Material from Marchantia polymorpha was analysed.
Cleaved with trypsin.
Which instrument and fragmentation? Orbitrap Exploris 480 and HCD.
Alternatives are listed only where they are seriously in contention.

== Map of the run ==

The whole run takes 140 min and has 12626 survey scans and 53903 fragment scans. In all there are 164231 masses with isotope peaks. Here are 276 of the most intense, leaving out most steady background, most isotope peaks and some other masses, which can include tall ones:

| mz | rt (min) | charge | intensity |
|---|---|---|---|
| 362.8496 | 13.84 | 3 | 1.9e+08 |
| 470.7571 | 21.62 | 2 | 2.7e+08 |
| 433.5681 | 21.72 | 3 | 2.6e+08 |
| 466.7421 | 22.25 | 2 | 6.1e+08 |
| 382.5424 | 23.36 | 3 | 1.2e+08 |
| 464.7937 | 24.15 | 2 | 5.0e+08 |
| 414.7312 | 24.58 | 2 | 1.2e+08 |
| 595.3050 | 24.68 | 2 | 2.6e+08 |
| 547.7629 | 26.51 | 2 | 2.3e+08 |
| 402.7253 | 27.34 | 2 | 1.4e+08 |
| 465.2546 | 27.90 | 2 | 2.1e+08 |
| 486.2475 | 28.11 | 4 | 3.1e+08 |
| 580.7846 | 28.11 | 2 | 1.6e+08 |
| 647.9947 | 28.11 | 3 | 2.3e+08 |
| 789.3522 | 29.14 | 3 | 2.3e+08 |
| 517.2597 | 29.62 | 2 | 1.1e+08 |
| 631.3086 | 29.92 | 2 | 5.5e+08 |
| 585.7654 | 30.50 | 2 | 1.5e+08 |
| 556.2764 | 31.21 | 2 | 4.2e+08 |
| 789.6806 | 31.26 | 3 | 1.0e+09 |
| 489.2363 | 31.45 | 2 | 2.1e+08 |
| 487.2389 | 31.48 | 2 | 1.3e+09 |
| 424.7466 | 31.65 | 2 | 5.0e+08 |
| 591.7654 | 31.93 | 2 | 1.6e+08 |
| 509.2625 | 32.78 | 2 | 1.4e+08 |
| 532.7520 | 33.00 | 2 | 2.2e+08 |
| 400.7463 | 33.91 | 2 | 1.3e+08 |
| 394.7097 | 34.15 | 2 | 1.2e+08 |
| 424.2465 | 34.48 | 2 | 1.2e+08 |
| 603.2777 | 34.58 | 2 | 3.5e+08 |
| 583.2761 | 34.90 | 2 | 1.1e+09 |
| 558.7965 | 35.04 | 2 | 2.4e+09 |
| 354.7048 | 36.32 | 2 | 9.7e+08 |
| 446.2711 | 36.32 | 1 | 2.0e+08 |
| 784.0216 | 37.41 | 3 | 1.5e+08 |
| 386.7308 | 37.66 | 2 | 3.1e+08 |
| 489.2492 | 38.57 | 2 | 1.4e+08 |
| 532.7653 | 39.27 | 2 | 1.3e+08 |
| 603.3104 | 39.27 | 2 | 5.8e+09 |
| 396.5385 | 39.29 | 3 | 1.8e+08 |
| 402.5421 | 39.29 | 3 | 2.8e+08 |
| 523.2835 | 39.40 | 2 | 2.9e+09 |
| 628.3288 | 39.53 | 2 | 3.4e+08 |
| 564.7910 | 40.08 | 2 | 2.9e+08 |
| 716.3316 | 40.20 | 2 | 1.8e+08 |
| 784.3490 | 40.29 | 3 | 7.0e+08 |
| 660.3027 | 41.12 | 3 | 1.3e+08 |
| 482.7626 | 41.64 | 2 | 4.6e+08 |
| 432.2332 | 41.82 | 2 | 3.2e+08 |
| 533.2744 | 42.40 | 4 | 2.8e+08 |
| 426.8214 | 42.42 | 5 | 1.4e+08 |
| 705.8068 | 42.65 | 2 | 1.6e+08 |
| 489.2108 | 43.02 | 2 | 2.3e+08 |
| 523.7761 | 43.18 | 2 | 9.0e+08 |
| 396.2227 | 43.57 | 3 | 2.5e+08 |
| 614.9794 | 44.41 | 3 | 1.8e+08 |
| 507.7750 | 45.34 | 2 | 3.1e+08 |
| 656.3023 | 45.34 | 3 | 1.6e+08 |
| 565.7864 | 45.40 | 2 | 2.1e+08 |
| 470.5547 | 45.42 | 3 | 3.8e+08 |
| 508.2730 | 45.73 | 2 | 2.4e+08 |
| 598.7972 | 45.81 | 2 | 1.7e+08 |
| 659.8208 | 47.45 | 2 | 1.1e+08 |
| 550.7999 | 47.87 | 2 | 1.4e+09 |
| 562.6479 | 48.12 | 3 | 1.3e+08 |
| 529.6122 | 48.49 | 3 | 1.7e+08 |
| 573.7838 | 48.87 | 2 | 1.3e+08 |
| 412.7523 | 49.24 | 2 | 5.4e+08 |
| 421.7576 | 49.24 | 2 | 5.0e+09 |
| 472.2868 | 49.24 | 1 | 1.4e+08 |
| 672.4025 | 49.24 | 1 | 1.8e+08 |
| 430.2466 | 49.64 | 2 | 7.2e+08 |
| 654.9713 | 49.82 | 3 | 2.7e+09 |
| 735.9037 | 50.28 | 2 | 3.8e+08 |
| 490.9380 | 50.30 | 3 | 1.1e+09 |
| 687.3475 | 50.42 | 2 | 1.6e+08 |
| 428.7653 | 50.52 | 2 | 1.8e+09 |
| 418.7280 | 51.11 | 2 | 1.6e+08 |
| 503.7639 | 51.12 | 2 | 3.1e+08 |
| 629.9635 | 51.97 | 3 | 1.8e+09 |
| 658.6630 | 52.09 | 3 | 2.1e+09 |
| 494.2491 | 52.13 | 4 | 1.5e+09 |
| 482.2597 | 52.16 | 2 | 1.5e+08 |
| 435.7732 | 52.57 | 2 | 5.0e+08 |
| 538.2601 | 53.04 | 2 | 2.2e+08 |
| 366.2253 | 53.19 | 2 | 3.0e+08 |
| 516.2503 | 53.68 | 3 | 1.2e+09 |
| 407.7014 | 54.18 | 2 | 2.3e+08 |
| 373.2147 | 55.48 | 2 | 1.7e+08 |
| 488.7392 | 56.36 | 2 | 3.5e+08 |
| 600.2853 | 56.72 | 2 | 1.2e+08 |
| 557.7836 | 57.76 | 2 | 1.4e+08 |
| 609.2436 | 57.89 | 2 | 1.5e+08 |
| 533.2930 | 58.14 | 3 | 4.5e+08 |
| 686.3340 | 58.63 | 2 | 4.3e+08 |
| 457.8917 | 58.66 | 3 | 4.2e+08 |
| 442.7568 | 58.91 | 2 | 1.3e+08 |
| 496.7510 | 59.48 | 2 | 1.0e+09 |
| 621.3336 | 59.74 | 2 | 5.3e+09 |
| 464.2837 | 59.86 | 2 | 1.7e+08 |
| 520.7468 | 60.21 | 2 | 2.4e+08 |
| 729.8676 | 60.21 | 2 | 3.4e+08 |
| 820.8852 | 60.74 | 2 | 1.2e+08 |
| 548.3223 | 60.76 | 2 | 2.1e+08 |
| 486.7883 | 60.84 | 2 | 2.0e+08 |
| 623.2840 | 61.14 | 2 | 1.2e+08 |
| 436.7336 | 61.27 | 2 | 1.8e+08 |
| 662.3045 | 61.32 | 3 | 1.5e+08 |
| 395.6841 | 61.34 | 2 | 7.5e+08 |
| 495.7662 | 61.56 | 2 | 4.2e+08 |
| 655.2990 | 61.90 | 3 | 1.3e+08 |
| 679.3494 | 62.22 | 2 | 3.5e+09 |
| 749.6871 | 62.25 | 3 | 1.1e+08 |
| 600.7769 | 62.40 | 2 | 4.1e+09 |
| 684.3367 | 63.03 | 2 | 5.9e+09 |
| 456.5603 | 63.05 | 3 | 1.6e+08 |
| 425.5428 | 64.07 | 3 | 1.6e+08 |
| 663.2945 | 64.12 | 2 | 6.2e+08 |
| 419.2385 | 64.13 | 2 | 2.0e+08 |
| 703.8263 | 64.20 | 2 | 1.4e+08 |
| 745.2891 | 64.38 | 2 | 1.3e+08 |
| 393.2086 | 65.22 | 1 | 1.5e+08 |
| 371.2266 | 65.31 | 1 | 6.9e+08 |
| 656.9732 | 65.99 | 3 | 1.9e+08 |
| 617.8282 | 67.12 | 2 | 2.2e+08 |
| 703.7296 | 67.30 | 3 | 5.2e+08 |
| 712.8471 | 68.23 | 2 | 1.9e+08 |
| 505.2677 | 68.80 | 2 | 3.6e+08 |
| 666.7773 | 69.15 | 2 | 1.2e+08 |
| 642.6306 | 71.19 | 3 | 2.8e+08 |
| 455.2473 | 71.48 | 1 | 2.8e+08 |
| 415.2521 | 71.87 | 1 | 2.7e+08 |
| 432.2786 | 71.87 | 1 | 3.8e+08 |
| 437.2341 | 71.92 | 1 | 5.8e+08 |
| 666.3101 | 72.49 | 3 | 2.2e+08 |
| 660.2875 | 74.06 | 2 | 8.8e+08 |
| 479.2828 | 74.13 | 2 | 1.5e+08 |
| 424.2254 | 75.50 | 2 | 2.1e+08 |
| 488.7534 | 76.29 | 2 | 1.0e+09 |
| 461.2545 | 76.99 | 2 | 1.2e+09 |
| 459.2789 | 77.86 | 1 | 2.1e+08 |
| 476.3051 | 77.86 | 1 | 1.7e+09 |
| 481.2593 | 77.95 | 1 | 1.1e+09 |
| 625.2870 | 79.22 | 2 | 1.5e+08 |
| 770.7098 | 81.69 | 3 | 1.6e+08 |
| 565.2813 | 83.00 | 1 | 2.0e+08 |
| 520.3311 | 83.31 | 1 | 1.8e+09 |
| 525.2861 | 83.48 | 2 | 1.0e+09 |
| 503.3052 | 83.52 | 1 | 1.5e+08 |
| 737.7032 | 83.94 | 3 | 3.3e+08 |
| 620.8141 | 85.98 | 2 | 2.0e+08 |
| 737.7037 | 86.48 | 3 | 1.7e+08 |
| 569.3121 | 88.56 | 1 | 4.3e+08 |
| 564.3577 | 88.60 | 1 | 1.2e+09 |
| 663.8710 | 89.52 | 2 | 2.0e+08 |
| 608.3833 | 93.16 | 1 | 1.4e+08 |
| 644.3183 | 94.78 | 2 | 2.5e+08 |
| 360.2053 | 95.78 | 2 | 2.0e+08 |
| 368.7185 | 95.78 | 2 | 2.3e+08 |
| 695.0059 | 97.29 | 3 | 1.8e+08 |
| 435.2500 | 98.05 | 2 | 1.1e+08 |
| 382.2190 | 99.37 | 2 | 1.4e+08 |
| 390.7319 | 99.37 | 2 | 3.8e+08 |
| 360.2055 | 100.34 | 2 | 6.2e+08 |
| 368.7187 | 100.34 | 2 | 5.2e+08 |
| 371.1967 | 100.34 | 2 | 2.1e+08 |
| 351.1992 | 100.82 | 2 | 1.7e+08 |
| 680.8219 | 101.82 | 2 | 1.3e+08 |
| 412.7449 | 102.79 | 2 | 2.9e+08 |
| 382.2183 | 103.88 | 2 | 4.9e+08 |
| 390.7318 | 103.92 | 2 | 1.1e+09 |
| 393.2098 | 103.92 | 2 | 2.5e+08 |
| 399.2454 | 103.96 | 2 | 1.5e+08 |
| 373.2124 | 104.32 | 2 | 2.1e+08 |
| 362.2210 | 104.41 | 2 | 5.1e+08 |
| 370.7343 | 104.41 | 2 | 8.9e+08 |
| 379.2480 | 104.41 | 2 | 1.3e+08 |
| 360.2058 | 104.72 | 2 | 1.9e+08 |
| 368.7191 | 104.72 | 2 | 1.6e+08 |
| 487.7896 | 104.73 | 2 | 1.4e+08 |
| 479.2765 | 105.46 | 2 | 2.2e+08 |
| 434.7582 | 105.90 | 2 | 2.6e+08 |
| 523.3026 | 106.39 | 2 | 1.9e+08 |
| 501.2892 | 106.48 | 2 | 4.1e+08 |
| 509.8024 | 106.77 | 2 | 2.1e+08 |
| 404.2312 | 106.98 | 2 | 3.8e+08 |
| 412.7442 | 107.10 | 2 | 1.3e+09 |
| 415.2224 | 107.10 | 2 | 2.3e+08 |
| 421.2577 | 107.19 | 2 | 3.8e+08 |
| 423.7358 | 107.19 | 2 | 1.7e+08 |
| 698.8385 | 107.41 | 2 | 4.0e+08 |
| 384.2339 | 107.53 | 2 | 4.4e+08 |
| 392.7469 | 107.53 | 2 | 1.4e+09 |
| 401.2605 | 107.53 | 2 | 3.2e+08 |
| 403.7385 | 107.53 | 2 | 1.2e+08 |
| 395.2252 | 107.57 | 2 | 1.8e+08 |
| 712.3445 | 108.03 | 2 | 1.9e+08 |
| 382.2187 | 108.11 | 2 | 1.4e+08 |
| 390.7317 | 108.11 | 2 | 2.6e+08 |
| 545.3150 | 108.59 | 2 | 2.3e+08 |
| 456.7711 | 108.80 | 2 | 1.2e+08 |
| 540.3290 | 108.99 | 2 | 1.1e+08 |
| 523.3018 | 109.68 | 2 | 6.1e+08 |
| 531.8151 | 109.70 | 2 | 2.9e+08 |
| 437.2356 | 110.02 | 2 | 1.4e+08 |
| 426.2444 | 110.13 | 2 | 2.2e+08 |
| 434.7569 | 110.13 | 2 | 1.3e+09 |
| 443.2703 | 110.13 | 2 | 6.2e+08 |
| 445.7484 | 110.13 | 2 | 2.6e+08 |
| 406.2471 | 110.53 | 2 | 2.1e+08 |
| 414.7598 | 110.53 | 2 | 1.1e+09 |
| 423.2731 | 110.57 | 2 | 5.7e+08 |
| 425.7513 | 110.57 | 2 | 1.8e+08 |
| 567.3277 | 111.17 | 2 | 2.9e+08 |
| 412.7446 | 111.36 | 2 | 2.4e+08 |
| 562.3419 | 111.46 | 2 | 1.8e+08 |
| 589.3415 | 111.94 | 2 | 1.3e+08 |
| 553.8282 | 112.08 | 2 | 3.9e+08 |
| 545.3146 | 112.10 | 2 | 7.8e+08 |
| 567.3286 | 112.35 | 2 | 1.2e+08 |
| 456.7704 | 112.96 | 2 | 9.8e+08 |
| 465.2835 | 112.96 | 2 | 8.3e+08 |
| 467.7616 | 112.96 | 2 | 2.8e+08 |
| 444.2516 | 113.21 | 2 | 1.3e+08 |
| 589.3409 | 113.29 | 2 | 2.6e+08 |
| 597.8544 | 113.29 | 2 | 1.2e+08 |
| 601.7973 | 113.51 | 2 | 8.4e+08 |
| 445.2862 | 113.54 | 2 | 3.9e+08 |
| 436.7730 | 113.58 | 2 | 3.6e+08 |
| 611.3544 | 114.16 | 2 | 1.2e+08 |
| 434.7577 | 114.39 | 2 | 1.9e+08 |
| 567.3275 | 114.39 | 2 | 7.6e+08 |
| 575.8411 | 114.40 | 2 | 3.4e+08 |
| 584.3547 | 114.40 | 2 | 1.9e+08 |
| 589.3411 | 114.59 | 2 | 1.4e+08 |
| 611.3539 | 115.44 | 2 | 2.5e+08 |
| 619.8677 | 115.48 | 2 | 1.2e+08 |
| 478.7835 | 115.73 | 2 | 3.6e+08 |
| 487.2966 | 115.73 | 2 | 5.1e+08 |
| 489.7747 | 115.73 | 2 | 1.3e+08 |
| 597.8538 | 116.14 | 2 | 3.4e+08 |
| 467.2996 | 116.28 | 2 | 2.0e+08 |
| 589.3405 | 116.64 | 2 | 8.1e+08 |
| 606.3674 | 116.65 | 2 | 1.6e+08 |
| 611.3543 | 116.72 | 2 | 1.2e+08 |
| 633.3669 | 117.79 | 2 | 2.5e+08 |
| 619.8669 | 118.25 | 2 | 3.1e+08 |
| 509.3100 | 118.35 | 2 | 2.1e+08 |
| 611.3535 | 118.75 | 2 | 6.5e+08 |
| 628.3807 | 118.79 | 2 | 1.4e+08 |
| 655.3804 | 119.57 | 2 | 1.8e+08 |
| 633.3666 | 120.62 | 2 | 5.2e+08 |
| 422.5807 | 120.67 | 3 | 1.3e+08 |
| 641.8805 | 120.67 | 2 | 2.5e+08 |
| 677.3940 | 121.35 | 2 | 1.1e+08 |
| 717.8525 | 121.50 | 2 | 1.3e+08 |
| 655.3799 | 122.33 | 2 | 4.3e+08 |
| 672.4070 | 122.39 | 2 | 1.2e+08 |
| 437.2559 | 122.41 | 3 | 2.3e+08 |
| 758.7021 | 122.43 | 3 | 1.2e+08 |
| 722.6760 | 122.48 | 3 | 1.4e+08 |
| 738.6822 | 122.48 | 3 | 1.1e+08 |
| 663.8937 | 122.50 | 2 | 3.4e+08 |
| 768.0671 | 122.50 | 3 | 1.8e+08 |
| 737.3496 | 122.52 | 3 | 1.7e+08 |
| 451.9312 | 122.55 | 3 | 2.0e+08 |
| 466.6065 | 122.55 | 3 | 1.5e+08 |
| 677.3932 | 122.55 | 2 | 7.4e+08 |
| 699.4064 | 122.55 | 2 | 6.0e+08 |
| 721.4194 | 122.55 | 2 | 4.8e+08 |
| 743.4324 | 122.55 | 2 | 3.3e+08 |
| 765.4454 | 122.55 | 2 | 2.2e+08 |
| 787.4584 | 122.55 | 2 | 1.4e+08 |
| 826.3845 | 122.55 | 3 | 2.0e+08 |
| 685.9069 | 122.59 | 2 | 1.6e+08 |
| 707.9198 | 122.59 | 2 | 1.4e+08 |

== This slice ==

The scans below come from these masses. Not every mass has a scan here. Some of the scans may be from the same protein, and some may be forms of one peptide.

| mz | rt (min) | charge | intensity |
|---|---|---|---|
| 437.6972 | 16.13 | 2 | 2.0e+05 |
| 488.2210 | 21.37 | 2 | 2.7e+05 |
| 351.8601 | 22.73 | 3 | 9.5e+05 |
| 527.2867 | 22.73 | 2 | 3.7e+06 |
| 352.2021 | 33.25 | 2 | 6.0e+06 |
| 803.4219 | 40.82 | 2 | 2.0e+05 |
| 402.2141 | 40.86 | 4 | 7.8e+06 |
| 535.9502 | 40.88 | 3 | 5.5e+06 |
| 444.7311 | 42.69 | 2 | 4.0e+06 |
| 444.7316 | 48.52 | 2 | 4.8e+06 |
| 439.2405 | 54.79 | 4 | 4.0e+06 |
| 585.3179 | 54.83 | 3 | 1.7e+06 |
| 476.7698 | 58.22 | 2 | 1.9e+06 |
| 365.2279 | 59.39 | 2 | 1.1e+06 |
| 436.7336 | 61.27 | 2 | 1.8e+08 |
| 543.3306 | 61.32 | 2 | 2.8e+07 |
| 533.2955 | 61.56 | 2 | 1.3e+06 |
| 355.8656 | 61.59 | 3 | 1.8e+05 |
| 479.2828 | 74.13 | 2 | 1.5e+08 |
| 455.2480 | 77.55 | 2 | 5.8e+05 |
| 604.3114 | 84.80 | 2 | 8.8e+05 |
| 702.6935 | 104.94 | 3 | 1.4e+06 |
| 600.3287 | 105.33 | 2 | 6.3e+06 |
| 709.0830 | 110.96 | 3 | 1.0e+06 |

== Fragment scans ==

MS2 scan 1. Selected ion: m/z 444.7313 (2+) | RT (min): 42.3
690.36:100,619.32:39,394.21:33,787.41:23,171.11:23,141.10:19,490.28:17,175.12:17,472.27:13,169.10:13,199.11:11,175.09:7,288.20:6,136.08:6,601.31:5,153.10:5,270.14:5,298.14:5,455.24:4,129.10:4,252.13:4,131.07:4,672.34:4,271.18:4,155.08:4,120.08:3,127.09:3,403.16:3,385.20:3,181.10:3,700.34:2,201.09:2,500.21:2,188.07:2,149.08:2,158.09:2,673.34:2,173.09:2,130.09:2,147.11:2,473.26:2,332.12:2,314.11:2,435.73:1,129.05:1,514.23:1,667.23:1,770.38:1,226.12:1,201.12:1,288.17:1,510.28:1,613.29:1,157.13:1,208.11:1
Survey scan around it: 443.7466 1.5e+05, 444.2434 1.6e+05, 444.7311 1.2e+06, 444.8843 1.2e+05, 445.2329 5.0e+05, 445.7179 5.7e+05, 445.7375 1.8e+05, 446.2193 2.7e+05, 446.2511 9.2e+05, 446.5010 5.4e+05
Ion assignments: y1 175.12, y2 288.20, y3 490.28, y4 619.32, y5 690.36, y6 787.41, y6^2 394.21, b2 199.11, b3 270.14, y1-17 158.09, y2-17 271.18, y3-18 472.27, y4-18 601.31, y5-18 672.34, y5-17 673.34, y6-17 770.38, y6-18^2 385.20, b2-18 181.10, b3-18 252.13, a2 171.11, parent-18^2 435.73, int PA-28 141.10, int PA 169.10, int AE-28 173.09, int AE 201.09, int PAE 298.14, int EW(ox)-18 314.11, int EW(ox) 332.12, int AEW(ox) 403.16, int PAEW(ox) 500.21, int PAEW(ox)L 613.29
ID: TPAEW(ox)LR
Confidence: probable

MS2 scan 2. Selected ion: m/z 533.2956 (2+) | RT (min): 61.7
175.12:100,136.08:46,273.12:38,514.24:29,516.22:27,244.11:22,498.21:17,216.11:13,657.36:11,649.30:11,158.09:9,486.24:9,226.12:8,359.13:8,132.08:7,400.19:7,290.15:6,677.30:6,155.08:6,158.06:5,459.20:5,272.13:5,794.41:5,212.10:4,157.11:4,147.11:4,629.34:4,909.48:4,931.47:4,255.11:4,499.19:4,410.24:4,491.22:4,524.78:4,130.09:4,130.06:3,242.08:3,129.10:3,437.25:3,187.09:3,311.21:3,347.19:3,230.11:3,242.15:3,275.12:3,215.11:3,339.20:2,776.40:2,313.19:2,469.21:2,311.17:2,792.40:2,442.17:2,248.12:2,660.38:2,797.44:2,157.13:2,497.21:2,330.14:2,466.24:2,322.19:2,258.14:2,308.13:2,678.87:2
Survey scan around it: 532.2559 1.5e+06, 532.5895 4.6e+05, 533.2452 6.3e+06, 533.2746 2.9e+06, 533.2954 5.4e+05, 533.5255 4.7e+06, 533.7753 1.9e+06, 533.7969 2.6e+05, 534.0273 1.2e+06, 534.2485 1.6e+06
Ion assignments: y1 175.12, y3 437.25, y7 909.48, b5 629.34, b6 792.40, y1-18 157.11, y1-17 158.09, y6-18 794.41, parent-17^2 524.78, imm(Y) 136.08
ID: RPLFDYVR
Confidence: probable
Probable second peptide in the scan: RDQNYPGAIAIHHPNVAEK, 4+, precursor 533.27. Ions: y1 147.11, b2 272.13, y3 347.19, b3 400.19, b4 514.24, y6 657.36, b5 677.30, y8 931.47

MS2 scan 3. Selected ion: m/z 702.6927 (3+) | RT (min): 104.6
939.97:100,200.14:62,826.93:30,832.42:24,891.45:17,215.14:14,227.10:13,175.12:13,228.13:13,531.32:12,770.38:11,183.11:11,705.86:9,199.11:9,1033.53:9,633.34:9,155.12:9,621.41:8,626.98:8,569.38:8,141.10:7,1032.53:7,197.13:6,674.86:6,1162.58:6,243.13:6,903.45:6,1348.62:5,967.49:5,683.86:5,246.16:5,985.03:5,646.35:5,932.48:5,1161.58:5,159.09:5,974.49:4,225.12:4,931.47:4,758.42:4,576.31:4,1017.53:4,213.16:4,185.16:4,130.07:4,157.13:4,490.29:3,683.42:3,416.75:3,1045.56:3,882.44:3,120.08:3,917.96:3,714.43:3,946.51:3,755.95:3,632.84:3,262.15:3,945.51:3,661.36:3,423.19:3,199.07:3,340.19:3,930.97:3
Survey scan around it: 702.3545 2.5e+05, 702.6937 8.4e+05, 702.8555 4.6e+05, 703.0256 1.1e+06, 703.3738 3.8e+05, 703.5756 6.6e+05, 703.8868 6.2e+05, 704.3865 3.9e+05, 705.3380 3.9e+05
Ion assignments: y1 175.12, y2 246.16, y5 531.32, y6 646.35, y8 832.42, y9 903.45, y10 974.49, y15^2 770.38, y16^2 826.93, y17^2 891.45, y18^2 939.97, y18^3 626.98, b2 228.13, b8 932.48, y17-18^2 882.44, y18-18^2 930.97, y18-17^2 931.47, a2 200.14, int TI-18 197.13, int PE-28 199.11, int TI 215.14, int EL-18 225.12, int PE 227.10, int EL 243.13, int IPE 340.19
ID: NIPELETITVAAGEDTAIAR with a sodium ion in place of a proton (+21.982 Da) (unlocalised)
Confidence: probable

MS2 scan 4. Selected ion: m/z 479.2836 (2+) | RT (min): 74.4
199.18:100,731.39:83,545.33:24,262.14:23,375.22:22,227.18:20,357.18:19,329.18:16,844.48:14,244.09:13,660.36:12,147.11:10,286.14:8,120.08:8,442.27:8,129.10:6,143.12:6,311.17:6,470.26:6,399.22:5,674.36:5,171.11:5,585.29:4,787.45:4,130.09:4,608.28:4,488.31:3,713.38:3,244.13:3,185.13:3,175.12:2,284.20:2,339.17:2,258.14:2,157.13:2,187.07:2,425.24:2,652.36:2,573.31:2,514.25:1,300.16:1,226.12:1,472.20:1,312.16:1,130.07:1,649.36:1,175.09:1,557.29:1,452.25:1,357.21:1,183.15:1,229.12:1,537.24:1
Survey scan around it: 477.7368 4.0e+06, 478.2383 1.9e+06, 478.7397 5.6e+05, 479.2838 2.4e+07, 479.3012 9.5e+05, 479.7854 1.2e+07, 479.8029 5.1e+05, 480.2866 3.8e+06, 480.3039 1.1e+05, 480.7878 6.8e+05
Ion assignments: y1 147.11, y2 262.14, y3 375.22, y4 488.31, y5 545.33, y6 660.36, y7 731.39, y8 844.48, b2 227.18, b5 470.26, y1-18 129.10, y1-17 130.09, y2-18 244.13, y3-18 357.21, y7-18 713.38, b5-18 452.25, a2 199.18, a5 442.27, int GL-28 143.12, int IA-28 157.13, int GL 171.11, int IA 185.13, int AD 187.07, int LD 229.12, int ADG 244.09, int GLL 284.20, int DGL 286.14, int IAD 300.16, int IADG 357.18, int DGLL 399.22
ID: LIADGLLDK
Confidence: confident

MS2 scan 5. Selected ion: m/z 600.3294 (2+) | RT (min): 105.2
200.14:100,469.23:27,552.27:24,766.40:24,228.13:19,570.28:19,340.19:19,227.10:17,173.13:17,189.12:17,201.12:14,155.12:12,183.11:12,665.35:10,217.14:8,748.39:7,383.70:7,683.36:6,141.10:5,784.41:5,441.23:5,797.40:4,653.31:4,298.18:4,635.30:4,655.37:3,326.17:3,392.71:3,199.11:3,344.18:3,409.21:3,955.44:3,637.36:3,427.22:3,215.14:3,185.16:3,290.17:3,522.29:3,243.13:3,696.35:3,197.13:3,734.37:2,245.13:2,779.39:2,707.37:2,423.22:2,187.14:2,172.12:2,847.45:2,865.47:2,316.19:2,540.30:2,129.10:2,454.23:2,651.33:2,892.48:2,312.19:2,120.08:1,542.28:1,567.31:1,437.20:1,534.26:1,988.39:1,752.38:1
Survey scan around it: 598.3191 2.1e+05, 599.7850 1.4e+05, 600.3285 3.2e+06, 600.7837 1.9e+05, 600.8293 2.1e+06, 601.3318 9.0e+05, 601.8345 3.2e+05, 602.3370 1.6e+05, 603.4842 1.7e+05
Ion assignments: y2 189.12, y3 290.17, b2 228.13, b4 454.23, b5 567.31, b6 696.35, b7 797.40, b4-17 437.20, b7-18 779.39, b8-18 892.48, a2 200.14, int TIT-18 298.18, int TIT 316.19, int LET-18 326.17, int IPE 340.19, int LET 344.18, int PELE 469.23, int PELET 570.28, int PELETI 683.36
ID: NIPELETITVA
Confidence: probable

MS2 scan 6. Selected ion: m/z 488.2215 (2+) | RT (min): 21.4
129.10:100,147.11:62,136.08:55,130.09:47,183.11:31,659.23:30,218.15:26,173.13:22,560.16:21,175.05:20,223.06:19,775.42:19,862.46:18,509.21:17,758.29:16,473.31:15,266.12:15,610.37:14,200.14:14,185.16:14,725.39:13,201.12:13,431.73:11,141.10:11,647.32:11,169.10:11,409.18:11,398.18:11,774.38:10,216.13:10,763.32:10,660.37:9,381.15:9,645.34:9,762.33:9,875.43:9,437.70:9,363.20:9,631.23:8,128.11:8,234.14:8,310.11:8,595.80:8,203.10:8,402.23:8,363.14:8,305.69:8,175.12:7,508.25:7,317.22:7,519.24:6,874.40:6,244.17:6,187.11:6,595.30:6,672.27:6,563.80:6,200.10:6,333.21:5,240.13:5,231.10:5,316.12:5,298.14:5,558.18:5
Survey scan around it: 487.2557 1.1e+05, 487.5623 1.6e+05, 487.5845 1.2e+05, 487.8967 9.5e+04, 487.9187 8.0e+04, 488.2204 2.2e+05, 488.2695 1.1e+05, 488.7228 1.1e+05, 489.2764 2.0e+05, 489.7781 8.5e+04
Ion assignments: y1 147.11, y2 218.15, y3 317.22, y5 473.31, y6 610.37, y6^2 305.69, y7 725.39, y7^2 363.20, y8 874.40, y8^2 437.70, b5 560.16, b6 659.23, b7 758.29, y1-18 129.10, y1-17 130.09, y2-18 200.14, y2-17 201.12, a2 223.06, a6 631.23, int DHG 310.11, int DHGV 409.18
ID: TC(mmts)DHGVVAK
Confidence: confident

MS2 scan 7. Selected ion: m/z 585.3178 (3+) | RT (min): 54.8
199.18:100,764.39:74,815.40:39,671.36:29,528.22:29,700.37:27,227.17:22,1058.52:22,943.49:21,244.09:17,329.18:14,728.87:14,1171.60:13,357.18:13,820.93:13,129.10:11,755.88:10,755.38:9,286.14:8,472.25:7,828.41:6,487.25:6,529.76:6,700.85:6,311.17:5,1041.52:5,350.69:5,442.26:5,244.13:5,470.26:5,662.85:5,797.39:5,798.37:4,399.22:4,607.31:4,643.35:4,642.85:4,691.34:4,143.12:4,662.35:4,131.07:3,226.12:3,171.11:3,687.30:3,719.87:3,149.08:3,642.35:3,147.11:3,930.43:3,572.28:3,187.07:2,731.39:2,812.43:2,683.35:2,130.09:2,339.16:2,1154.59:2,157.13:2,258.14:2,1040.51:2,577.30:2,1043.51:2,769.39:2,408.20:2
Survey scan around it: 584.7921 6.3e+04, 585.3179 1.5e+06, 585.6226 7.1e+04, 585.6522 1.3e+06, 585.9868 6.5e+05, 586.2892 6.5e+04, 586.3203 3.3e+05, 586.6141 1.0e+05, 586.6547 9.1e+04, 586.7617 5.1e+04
Compared with scan 4, this peptide measures about 796.38 Da heavier. The peaks in common include scan 4's b2, b5 and y1. Shifted by that mass: that scan's y2 to 1058.52 (y9 here), y3 to 1171.60 (y10 here).
Ion assignments: y1 147.11, y4 487.25, y4^2 244.13, y5 643.35, y6 700.37, y6^2 350.69, y7 815.40, y7^2 408.20, y8 943.49, y8^2 472.25, y9 1058.52, y9^2 529.76, y10 1171.60, y11^2 642.85, y12^2 671.36, y13^2 728.87, y14^2 764.39, y15^2 820.93, b2 227.17, b5 470.26, y1-18 129.10, y1-17 130.09, y2-18 258.14, y6-17 683.35, y7-18 797.39, y7-17 798.37, y9-18 1040.51, y10-17 1154.59, y10-18^2 577.30, y12-18^2 662.35, y12-17^2 662.85, y13-18^2 719.87, y14-18^2 755.38, y14-17^2 755.88, y15-17^2 812.43, b14-17^2 731.39, a2 199.18, a5 442.26, int GL-28 143.12, int GL 171.11, int AD 187.07, int NE 244.09, int DGL 286.14, int IADG 357.18, int DGLL 399.22
ID: LIADGLLDKN(deam)GRPNEK
Confidence: confident

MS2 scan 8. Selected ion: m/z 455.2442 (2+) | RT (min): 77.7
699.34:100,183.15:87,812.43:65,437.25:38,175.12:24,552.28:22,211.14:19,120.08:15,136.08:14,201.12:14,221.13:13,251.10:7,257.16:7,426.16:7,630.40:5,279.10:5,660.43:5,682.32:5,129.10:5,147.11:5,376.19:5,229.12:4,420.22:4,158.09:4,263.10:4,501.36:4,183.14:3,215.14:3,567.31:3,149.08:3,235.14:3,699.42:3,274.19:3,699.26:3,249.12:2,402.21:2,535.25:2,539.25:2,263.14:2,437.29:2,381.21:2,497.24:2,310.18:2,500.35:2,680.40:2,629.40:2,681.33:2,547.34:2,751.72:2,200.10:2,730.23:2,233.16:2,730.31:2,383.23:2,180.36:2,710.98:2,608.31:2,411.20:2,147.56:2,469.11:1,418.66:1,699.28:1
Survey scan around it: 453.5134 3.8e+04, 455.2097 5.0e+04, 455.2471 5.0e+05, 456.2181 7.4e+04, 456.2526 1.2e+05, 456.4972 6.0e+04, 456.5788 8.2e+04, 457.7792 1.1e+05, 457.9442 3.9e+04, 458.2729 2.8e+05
Ion assignments: y1 175.12, y2 274.19, y3 437.25, y4 552.28, y5 699.34, y6 812.43, b2 211.14, y1-17 158.09, y2-17 257.16, y3-17 420.22, y4-17 535.25, y5-18 681.33, y5-17 682.32, a2 183.15, int YV-28 235.14, int DY-28 251.10, int FD 263.10, int YV 263.14, int DY 279.10, int LFD 376.19, int FDY 426.16, int LFDY 539.25, imm(F) 120.08, imm(Y) 136.08
ID: PLFDYVR
Confidence: probable
Not ruled out: PIFDYVR, unlikely
I/L variants: identical fragment masses.

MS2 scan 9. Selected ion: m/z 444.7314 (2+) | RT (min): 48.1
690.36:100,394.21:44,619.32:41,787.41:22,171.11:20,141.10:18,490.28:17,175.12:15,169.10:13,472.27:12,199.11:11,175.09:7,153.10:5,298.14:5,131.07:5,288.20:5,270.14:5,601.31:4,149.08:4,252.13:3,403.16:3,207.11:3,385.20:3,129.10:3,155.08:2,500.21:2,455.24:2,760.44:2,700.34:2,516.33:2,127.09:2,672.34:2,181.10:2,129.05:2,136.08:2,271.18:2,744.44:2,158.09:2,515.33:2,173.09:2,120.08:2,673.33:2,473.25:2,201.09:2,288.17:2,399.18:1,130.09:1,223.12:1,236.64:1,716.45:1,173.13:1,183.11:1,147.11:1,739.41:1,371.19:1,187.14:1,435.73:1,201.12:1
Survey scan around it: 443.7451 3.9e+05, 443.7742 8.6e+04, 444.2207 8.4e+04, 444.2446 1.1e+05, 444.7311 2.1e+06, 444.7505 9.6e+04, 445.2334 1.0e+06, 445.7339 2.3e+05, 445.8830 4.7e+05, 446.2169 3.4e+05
The same precursor as scan 1, but 6 min later. Shared peaks include that scan's b3, y1, y2, y3, y4, y5, y6 and y6^2.
Ion assignments: y1 175.12, y2 288.20, y3 490.28, y4 619.32, y5 690.36, y6 787.41, y6^2 394.21, b2 199.11, b3 270.14, b4 399.18, y1-17 158.09, y2-17 271.18, y3-18 472.27, y3-17 473.25, y4-18 601.31, y5-18 672.34, y5-17 673.33, y6-18^2 385.20, b2-18 181.10, b3-18 252.13, a2 171.11, a4 371.19, parent-18^2 435.73, int PA-28 141.10, int PA 169.10, int AE-28 173.09, int AE 201.09, int PAE 298.14, int AEW(ox) 403.16, int PAEW(ox) 500.21
ID: TPAEW(ox)LR
Confidence: probable

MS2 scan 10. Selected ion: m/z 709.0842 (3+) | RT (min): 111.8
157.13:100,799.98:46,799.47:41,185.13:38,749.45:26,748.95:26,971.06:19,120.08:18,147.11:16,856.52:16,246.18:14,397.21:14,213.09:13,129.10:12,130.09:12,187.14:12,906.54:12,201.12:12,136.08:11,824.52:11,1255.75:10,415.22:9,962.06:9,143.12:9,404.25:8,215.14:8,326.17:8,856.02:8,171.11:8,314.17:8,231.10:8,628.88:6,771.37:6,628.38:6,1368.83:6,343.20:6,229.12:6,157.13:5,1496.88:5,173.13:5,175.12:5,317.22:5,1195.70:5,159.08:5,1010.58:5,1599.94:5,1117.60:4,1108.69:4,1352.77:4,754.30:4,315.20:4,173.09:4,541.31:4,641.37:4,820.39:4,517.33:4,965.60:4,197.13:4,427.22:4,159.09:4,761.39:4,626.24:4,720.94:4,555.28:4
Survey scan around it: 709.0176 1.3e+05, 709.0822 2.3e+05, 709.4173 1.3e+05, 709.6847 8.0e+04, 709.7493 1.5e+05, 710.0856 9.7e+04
Ion assignments: y1 147.11, y2 246.18, y3 317.22, y4 404.25, y5 517.33, y8 824.52, y10 1108.69, y11 1255.75, y11^2 628.38, y12 1368.83, y14^2 748.95, y15^2 799.47, y16^2 856.02, y17^2 906.54, y18^2 971.06, b2 185.13, b3 314.17, b4 415.22, y1-18 129.10, y1-17 130.09, y18-18^2 962.06, b4-18 397.21, a2 157.13, int AV-28 143.12, int TG 159.08, int AV 171.11, int IS-28 173.13, int TL-28 187.14, int TL-18 197.13, int IS 201.12, int ET-18 213.09, int TL 215.14, int ET 231.10, int LTGA 343.20, imm(F) 120.08, y11^2 13C 628.88, y14^2 13C 749.45, y15^2 13C 799.98, y16^2 13C 856.52
ID: AIETLTGALFQRPPLISAVK
Confidence: confident

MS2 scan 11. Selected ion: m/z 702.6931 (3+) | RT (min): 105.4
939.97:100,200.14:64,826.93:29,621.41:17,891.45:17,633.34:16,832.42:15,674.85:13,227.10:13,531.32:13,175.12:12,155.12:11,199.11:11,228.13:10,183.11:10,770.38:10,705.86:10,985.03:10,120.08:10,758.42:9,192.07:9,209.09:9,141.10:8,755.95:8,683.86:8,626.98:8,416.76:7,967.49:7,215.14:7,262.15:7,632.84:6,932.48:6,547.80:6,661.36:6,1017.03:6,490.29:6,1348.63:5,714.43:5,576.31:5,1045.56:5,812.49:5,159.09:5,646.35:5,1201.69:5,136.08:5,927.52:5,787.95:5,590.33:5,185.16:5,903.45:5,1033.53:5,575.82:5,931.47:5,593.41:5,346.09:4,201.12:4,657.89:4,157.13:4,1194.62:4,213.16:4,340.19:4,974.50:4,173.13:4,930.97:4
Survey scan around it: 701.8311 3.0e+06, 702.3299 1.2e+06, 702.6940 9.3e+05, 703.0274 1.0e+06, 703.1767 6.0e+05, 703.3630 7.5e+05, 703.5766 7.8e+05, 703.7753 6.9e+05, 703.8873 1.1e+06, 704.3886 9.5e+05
The same precursor as scan 3. The peaks in common include that scan's y8, y9, y10, y15^2, y16^2, y17^2, y18^2 and y18^3.
Ion assignments: y1 175.12, y5 531.32, y6 646.35, y8 832.42, y9 903.45, y10 974.50, y15^2 770.38, y16^2 826.93, y17^2 891.45, y18^2 939.97, y18^3 626.98, b2 228.13, b8 932.48, y18-18^2 930.97, y18-17^2 931.47, a2 200.14, int TV-28 173.13, int TV-18 183.11, int PE-28 199.11, int TV 201.12, int PE-18 209.09, int TI 215.14, int PE 227.10, int IPE 340.19
ID: NIPELETITVAAGEDTAIAR with a sodium ion in place of a proton (+21.982 Da); the site is not settled
Confidence: probable

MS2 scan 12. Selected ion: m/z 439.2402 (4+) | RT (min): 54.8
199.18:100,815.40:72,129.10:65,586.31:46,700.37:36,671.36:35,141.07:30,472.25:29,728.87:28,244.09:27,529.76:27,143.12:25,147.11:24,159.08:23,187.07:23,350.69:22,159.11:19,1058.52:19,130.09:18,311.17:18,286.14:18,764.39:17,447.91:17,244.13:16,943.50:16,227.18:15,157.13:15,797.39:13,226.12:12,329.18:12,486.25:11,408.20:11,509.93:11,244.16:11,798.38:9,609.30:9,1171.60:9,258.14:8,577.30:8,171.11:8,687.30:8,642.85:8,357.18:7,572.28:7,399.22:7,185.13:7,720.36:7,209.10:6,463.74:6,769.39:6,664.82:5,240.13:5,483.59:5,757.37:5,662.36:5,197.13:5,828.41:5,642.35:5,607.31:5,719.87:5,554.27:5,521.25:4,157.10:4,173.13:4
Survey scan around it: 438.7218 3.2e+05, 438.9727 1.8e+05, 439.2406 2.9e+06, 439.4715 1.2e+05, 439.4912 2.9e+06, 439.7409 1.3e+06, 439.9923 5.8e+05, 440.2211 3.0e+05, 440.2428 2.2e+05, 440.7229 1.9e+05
The same neutral mass as scan 7, in a different charge state and at about the same time. The peaks in common include that scan's y8^2, y9, y9^2, y10, y11^2, y12^2, y13^2 and y14^2.
Ion assignments: y1 147.11, y4^2 244.13, y6 700.37, y6^2 350.69, y7 815.40, y7^2 408.20, y8 943.50, y8^2 472.25, y9 1058.52, y9^2 529.76, y10 1171.60, y10^2 586.31, y11^2 642.85, y12^2 671.36, y12^3 447.91, y13^2 728.87, y13^3 486.25, y14^2 764.39, y14^3 509.93, b2 227.18, y1-18 129.10, y1-17 130.09, y2-18 258.14, y7-18 797.39, y7-17 798.38, y8-17^2 463.74, y9-17^2 521.25, y10-18^2 577.30, y12-18^2 662.36, y13-18^2 719.87, y13-17^2 720.36, a2 199.18, int GL-28 143.12, int IA-28 157.13, int AD-28 159.08, int GL 171.11, int IA 185.13, int AD 187.07, int NE 244.09, int DGL 286.14, int IADG 357.18, int DGLL 399.22
ID: LIADGLLDKN(deam)GRPNEK
Confidence: confident

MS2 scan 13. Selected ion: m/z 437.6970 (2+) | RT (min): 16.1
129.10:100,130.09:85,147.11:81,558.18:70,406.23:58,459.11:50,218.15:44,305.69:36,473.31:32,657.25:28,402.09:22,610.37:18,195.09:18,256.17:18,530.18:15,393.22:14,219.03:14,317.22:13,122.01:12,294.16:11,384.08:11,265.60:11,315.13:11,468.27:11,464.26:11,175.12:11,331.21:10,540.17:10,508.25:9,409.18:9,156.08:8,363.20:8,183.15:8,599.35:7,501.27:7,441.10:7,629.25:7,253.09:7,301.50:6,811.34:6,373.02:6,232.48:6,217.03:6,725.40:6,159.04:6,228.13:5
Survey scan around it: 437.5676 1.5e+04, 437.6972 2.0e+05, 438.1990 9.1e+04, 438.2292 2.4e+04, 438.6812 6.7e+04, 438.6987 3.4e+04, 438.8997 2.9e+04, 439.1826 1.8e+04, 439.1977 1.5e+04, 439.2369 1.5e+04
Compared with scan 6, this peptide measures about 101.05 Da lighter. Recurring here: that scan's y1, y2, y3, y5, y6, y6^2, y7 and y7^2. Shifted by that mass: that scan's b5 to 459.11 (b4 here), b6 to 558.18 (b5 here), b7 to 657.25 (b6 here).
Ion assignments: y1 147.11, y2 218.15, y3 317.22, y5 473.31, y6 610.37, y6^2 305.69, y7 725.40, y7^2 363.20, b3 402.09, b4 459.11, b5 558.18, b6 657.25, y1-18 129.10, y1-17 130.09, b3-18 384.08, b4-18 441.10, b5-18 540.17, a1 122.01, a5 530.18, a6 629.25, int HG 195.09, int DH 253.09, int GVV 256.17, int HGV 294.16, int HGVV 393.22, int DHGV 409.18
ID: C(mmts)DHGVVAK
Confidence: confident

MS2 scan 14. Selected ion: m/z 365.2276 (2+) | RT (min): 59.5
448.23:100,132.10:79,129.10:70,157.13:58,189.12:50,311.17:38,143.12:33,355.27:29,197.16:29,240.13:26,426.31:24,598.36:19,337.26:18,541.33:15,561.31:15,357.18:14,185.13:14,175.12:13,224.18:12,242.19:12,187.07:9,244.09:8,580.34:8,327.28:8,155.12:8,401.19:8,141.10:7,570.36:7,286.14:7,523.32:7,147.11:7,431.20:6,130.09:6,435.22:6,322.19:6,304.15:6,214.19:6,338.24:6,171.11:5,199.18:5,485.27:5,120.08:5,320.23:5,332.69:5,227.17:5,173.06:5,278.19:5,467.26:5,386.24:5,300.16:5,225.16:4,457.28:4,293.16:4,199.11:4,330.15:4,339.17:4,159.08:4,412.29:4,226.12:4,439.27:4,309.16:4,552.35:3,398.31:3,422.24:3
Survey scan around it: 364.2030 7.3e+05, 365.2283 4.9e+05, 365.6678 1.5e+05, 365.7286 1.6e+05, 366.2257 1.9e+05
Ion assignments: y1 132.10, y2 189.12, y3 304.15, b2 242.19, b3 355.27, b4 426.31, b5 541.33, b6 598.36, y2-18 171.11, y3-18 286.14, y4-18 357.18, b2-18 224.18, b2-17 225.16, b3-18 337.26, b3-17 338.24, b5-18 523.32, b6-18 580.34, a2 214.19, a3 327.28, a4 398.31, a6 570.36, int ADG 244.09, int IAD 300.16
ID: KLIADGL
Confidence: confident

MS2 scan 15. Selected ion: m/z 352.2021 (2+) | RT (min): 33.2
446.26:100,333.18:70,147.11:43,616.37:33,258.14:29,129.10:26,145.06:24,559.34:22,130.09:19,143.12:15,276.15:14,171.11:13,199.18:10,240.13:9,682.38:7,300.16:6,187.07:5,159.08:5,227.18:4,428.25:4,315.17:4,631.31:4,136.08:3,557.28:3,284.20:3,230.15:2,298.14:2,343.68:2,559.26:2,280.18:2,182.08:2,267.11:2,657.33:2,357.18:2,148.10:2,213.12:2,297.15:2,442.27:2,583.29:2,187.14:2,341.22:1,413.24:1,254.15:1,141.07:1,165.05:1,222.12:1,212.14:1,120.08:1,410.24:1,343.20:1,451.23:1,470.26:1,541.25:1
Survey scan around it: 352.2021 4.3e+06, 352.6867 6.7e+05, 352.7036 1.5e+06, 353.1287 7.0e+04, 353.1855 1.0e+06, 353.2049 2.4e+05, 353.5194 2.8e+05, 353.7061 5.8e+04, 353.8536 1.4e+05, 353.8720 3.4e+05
Ion assignments: y1 147.11, y2 276.15, y3 333.18, y4 446.26, y5 559.34, y5^2 280.18, y6 616.37, b2 145.06, b3 258.14, b5 428.25, y1-18 129.10, y1-17 130.09, y3-18 315.17, b3-18 240.13, b5-18 410.24, a3 230.15, parent-18^2 343.20, int GI-28 143.12, int GE-28 159.08, int GI 171.11, int GE 187.07, int IL-28 199.18, int IL 227.18, int GIL 284.20, int LGE 300.16, int GILG 341.22, int ILGE 413.24
ID: SGILGEK
Confidence: confident

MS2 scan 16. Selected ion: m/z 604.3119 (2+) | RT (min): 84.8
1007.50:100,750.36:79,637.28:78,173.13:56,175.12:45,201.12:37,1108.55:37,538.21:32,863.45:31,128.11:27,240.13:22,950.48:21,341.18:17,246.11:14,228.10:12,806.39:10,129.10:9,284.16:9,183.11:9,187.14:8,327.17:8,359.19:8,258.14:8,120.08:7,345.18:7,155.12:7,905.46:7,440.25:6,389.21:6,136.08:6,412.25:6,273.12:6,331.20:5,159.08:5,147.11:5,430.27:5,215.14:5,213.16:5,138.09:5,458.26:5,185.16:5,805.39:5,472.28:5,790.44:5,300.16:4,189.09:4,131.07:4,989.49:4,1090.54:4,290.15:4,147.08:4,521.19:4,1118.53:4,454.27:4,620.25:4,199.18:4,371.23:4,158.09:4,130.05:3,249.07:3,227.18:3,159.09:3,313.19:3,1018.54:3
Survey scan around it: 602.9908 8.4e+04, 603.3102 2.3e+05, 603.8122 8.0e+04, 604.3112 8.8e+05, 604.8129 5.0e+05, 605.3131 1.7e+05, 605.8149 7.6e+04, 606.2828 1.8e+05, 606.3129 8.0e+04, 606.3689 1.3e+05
Ion assignments: y1 175.12, y2 290.15, y3 389.21, y4 538.21, y5 637.28, y6 750.36, y7 863.45, y8 950.48, y9 1007.50, y10 1108.55, b2 201.12, b3 258.14, b4 345.18, b5 458.26, y1-17 158.09, y2-17 273.12, y4-17 521.19, y5-17 620.25, y9-18 989.49, y10-18 1090.54, b2-18 183.11, b3-18 240.13, b4-18 327.17, b5-18 440.25, a2 173.13, a5 430.27, int TG 159.08, int IV-28 185.16, int LI-28 199.18, int IV 213.16, int LI 227.18, int TGS-18 228.10, int TGS 246.11, int VC(mmts) 249.07, int TGSL 359.19, int GSLI 371.23
ID: VTGSLIVC(mmts)VDR
Confidence: confident

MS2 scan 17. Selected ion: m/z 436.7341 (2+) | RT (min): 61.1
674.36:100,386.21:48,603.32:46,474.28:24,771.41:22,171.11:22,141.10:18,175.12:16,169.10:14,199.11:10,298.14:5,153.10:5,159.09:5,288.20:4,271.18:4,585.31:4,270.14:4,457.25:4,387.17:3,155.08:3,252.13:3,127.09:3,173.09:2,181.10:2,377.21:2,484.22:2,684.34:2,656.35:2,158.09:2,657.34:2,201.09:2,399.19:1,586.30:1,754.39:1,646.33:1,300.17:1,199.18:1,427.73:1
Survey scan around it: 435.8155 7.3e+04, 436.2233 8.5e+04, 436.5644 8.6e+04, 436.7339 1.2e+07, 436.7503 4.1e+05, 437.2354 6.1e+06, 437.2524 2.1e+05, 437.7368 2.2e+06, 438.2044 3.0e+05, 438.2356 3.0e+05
Compared with scan 1, this peptide measures about 15.99 Da lighter. Shared peaks include scan 1's b2, b3, y1 and y2. Shifted by that mass, divided by the ion's charge: scan 1's y3 to 474.28, y4 to 603.32, y5 to 674.36, y6 to 771.41, y6^2 to 386.21.
Ion assignments: y1 175.12, y2 288.20, y3 474.28, y4 603.32, y5 674.36, y6 771.41, y6^2 386.21, b2 199.11, b3 270.14, b4 399.19, y1-17 158.09, y2-17 271.18, y3-17 457.25, y4-18 585.31, y5-18 656.35, y5-17 657.34, y6-17 754.39, y6-18^2 377.21, b2-18 181.10, b3-18 252.13, a2 171.11, parent-18^2 427.73, int PA-28 141.10, int PA 169.10, int AE-28 173.09, int AE 201.09, int PAE 298.14, int WL 300.17, int AEW 387.17, int PAEW 484.22, imm(W) 159.09
ID: TPAEWLR
Confidence: confident

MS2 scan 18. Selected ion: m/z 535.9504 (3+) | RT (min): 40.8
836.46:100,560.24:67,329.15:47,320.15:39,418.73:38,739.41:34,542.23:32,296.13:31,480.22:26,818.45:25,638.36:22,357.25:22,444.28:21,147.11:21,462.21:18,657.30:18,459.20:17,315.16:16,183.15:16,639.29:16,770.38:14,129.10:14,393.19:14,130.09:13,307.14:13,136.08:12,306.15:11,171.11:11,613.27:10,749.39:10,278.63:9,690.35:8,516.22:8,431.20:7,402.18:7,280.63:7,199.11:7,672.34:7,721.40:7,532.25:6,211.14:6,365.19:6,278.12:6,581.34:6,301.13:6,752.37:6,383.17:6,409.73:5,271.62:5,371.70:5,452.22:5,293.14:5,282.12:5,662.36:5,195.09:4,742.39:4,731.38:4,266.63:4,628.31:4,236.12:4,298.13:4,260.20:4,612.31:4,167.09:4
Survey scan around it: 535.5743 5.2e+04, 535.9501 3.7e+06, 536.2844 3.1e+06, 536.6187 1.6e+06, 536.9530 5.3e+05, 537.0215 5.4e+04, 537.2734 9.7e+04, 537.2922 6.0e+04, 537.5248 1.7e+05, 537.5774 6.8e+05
Ion assignments: y1 147.11, y2 260.20, y3 357.25, y4 444.28, y5 581.34, y6 638.36, y7 739.41, y8 836.46, y8^2 418.73, b3 296.13, b4 459.20, b5 560.24, b5^2 280.63, b6 657.30, b6^2 329.15, b7 770.38, y1-18 129.10, y1-17 130.09, y7-18 721.40, y8-18 818.45, y8-18^2 409.73, b3-18 278.12, b5-18 542.23, b5-18^2 271.62, b6-18 639.29, b6-18^2 320.15, b7-18 752.37, a4 431.20, a5 532.25, a7 742.39, int GH-28 167.09, int TP-28 171.11, int PI-28 183.15, int GH 195.09, int TP 199.11, int PI 211.14, int GHS 282.12, int HY 301.13, int TGHS 383.17, int PTGH 393.19, int HYT 402.18, int PTGHS 480.22, imm(Y) 136.08
ID: TGHYTPIPTGHSPLK
Confidence: confident

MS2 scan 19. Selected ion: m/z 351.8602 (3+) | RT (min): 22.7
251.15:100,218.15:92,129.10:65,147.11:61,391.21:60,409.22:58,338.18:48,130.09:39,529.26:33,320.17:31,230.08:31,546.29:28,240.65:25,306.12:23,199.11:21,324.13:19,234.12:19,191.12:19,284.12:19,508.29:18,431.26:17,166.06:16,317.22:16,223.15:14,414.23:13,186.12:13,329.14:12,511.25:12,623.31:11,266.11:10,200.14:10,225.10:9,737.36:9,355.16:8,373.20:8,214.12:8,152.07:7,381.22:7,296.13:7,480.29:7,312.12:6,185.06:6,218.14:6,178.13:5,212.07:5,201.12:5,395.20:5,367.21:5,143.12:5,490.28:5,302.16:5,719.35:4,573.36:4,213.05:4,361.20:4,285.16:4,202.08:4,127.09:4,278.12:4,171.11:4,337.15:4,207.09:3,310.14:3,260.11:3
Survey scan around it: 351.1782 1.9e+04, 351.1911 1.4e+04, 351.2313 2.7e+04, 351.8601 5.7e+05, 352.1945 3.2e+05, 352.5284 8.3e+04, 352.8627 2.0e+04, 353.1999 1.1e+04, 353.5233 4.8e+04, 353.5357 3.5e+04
Ion assignments: y1 147.11, y2 218.15, y3 317.22, y4 431.26, y5 546.29, b2 251.15, b3 338.18, b4 409.22, b5 508.29, b6 623.31, b7 737.36, y1-18 129.10, y1-17 130.09, y2-18 200.14, y2-17 201.12, y4-17 414.23, y5-17 529.26, b3-18 320.17, b4-18 391.21, b5-18 490.28, b7-18 719.35, a2 223.15, a4 381.22, a5 480.29, int AV-28 143.12, int AV 171.11, int NV-28 186.12, int DN-28 202.08, int HS-18 207.09, int NV 214.12, int HS 225.10, int DN 230.08, int HSA-18 278.12, int NVA 285.16, int HSA 296.13, int VDN 329.14, int HSAV 395.20
ID: LHSAVDNVAK
Confidence: confident

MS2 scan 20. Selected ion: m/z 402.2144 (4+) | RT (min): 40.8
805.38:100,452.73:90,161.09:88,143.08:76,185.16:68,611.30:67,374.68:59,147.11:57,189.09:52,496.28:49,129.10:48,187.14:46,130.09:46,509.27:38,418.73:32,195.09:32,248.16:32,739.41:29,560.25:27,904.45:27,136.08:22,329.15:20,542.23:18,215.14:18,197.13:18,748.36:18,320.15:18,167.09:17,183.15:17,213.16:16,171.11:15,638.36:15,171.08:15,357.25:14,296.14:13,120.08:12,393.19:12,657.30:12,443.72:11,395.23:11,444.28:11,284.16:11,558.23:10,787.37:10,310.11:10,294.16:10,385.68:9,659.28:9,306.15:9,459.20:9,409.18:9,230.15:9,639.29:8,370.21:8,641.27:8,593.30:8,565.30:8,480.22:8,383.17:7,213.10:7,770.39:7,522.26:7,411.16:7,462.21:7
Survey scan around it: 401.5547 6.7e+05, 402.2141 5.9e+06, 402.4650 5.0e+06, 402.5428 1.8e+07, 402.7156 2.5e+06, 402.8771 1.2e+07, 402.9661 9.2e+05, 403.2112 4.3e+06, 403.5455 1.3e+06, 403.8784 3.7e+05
Same neutral mass as scan 18, in a different charge state and at about the same time. Shared peaks include scan 18's b6^2, b7, y1, y3, y4, y6, y7 and y8^2.
Ion assignments: y1 147.11, y3 357.25, y4 444.28, y6 638.36, y7 739.41, y7^2 370.21, y8^2 418.73, b3 296.14, b4 459.20, b5 560.25, b6 657.30, b6^2 329.15, b7 770.39, y1-18 129.10, y1-17 130.09, b5-18 542.23, b6-18 639.29, b6-18^2 320.15, int TGHS 383.17, int PTGH 393.19, int PTGHS 480.22, imm(Y) 136.08
ID: TGHYTPIPTGHSPLK
Confidence: confident
Probable second peptide in the scan: STLVGHDTFTK, 3+, precursor 402.54. Ions: b2 189.09, y2 248.16, y3 395.23, y4 496.28, y5 611.30, y6 748.36, y7 805.38, y8 904.45

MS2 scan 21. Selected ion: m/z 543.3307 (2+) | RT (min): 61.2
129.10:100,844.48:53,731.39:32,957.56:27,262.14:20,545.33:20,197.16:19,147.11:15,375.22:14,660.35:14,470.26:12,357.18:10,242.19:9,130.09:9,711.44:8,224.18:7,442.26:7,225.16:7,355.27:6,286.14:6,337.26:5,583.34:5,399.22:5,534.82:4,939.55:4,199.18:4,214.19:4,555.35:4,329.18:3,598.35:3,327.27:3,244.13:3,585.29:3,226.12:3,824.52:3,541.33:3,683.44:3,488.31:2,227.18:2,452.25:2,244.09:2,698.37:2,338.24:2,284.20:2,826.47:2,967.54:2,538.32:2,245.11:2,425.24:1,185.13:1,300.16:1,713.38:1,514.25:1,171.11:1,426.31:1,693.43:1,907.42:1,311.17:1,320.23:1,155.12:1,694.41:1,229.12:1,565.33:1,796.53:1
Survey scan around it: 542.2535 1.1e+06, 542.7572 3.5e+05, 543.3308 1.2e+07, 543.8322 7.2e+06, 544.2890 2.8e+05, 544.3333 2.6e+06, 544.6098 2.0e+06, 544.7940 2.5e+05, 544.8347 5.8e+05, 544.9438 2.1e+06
Relative to scan 4, this peptide measures about 128.09 Da heavier. Shared peaks include that scan's y1, y2, y3, y4, y5, y6, y7 and y8. Moved by the same mass: scan 4's b2 to 355.27 (b3 here), b5 to 598.35 (b6 here).
Ion assignments: y1 147.11, y2 262.14, y3 375.22, y4 488.31, y5 545.33, y6 660.35, y7 731.39, y8 844.48, y9 957.56, b2 242.19, b3 355.27, b4 426.31, b5 541.33, b6 598.35, b7 711.44, b8 824.52, b9 939.55, y1-18 129.10, y1-17 130.09, y2-18 244.13, y2-17 245.11, y7-18 713.38, y8-18 826.47, b2-18 224.18, b2-17 225.16, b3-18 337.26, b3-17 338.24, b7-18 693.43, b7-17 694.41, a2 214.19, a3 327.27, a7 683.44, a8 796.53, parent-17^2 534.82, int GL 171.11, int IA 185.13, int LI-28 199.18, int LI 227.18, int LD 229.12, int ADG 244.09, int GLL 284.20, int DGL 286.14, int IAD 300.16, int IADG 357.18, int DGLL 399.22
ID: KLIADGLLDK
Confidence: confident

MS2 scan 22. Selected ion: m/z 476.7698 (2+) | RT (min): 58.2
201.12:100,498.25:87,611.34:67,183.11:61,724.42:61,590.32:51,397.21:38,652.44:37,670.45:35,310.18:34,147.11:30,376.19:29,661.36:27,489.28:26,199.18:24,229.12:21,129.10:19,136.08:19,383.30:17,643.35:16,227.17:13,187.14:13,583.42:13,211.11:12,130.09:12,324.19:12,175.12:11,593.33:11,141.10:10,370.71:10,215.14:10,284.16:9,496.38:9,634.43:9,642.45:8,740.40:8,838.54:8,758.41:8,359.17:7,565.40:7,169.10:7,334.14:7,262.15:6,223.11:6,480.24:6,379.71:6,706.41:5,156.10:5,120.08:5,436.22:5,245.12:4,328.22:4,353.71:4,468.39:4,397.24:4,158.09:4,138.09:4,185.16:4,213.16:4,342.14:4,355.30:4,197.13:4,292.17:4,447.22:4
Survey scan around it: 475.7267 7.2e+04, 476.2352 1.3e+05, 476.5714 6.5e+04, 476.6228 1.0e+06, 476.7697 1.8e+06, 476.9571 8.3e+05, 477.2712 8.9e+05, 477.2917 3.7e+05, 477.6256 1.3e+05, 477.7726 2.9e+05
Ion assignments: y1 147.11, y2 310.18, y3 397.21, y4 498.25, y5 611.34, y6 724.42, b2 229.12, y1-18 129.10, y1-17 130.09, y2-18 292.17, y4-18 480.24, y5-18 593.33, y6-18 706.41, y6-18^2 353.71, b2-18 211.11, b3-18 324.19, a2 201.12, int VL-28 185.16, int LT-28 187.14, int LT-18 197.13, int LL-28 199.18, int VL 213.16, int LT 215.14, int LL 227.17, int LLT 328.22, imm(Y) 136.08
ID: EVLLTSYK
Confidence: confident

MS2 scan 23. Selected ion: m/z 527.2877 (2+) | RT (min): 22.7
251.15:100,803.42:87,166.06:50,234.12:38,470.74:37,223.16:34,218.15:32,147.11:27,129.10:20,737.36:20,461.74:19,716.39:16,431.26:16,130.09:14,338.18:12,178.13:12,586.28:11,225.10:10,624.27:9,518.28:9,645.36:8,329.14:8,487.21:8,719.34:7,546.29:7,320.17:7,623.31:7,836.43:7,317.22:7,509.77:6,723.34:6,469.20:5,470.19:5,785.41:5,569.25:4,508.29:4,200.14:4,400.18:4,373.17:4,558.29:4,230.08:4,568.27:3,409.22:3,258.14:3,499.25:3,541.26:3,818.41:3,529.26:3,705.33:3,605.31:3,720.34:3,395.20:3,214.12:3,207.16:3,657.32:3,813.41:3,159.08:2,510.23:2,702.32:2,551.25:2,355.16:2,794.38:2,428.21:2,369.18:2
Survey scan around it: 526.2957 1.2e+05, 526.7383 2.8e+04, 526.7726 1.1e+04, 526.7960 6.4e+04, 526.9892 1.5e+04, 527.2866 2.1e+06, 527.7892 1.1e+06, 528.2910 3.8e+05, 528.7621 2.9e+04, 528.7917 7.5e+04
The same neutral mass as scan 19, in a different charge state and at about the same time. Recurring here: that scan's b5, b6, b7, y1, y2, y3, y4 and y5.
Ion assignments: y1 147.11, y2 218.15, y3 317.22, y4 431.26, y5 546.29, y6 645.36, y7 716.39, y8 803.42, y9^2 470.74, b2 251.15, b3 338.18, b4 409.22, b5 508.29, b6 623.31, b7 737.36, b7^2 369.18, b8 836.43, y1-18 129.10, y1-17 130.09, y2-18 200.14, y5-17 529.26, y8-18 785.41, y9-18^2 461.74, b3-18 320.17, b6-18 605.31, b7-18 719.34, b7-17 720.34, b8-18 818.41, a2 223.16, parent-18^2 518.28, int SA 159.08, int NV 214.12, int HS 225.10, int DN 230.08, int SAV 258.14, int VDN 329.14, int SAVD 373.17, int HSAV 395.20, int AVDN 400.18, int VDNV 428.21
ID: LHSAVDNVAK
Confidence: confident

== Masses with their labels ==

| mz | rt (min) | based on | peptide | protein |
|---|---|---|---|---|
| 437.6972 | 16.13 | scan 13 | C(mmts)DHGVVAK | Uncharacterized protein (A0A176W938) |
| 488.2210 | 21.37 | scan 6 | TC(mmts)DHGVVAK | Uncharacterized protein (A0A176W938) |
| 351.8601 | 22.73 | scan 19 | LHSAVDNVAK | Uncharacterized protein (A0A176W938) |
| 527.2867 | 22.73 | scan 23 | LHSAVDNVAK | Uncharacterized protein (A0A176W938) |
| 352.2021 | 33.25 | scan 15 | SGILGEK | Uncharacterized protein (A0A176W938) |
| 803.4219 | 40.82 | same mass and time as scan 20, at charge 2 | TGHYTPIPTGHSPLK | Uncharacterized protein (A0A176W938) |
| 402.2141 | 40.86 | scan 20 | TGHYTPIPTGHSPLK | Uncharacterized protein (A0A176W938) |
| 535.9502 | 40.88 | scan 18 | TGHYTPIPTGHSPLK | Uncharacterized protein (A0A176W938) |
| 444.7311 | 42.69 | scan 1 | TPAEW(ox)LR | Uncharacterized protein (A0A176W938) |
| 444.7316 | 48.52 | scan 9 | TPAEW(ox)LR | Uncharacterized protein (A0A176W938) |
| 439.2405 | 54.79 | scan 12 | LIADGLLDKN(deam)GRPNEK | Uncharacterized protein (A0A176W938) |
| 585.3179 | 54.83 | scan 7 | LIADGLLDKN(deam)GRPNEK | Uncharacterized protein (A0A176W938) |
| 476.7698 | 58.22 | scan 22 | EVLLTSYK | Uncharacterized protein (A0A176W938) |
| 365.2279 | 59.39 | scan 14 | KLIADGL | Uncharacterized protein (A0A176W938) |
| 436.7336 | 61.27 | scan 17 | TPAEWLR | Uncharacterized protein (A0A176W938) |
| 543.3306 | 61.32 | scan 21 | KLIADGLLDK | Uncharacterized protein (A0A176W938) |
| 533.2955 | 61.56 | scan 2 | RPLFDYVR | Uncharacterized protein (A0A176W938) |
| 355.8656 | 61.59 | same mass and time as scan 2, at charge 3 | RPLFDYVR | Uncharacterized protein (A0A176W938) |
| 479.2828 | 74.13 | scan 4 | LIADGLLDK | Uncharacterized protein (A0A176W938) |
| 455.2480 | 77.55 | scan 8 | PLFDYVR | Uncharacterized protein (A0A176W938) |
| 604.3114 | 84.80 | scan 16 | VTGSLIVC(mmts)VDR | Uncharacterized protein (A0A176W938) |
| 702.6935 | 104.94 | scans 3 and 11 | NIPELETITVAAGEDTAIAR with a sodium ion in place of a proton (+21.982 Da); the site is not settled | Uncharacterized protein (A0A176W938) |
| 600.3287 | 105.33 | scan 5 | NIPELETITVA | Uncharacterized protein (A0A176W938) |
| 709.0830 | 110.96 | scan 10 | AIETLTGALFQRPPLISAVK | Uncharacterized protein (A0A176W938) |

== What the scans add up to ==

- Scans 1, 2, 3, 4, 5, 6, 7, 8, 9, 10, 11, 12, 13, 14, 15, 16, 17, 18, 19, 20, 21, 22 and 23: 17 peptides of Uncharacterized protein (AXG93_4486s1110, A0A176W938). These scans cover residues 70-92, 132-142, 163-172, 176-195, 219-225, 258-265, 325-333 and 359-402 of its 557 residues.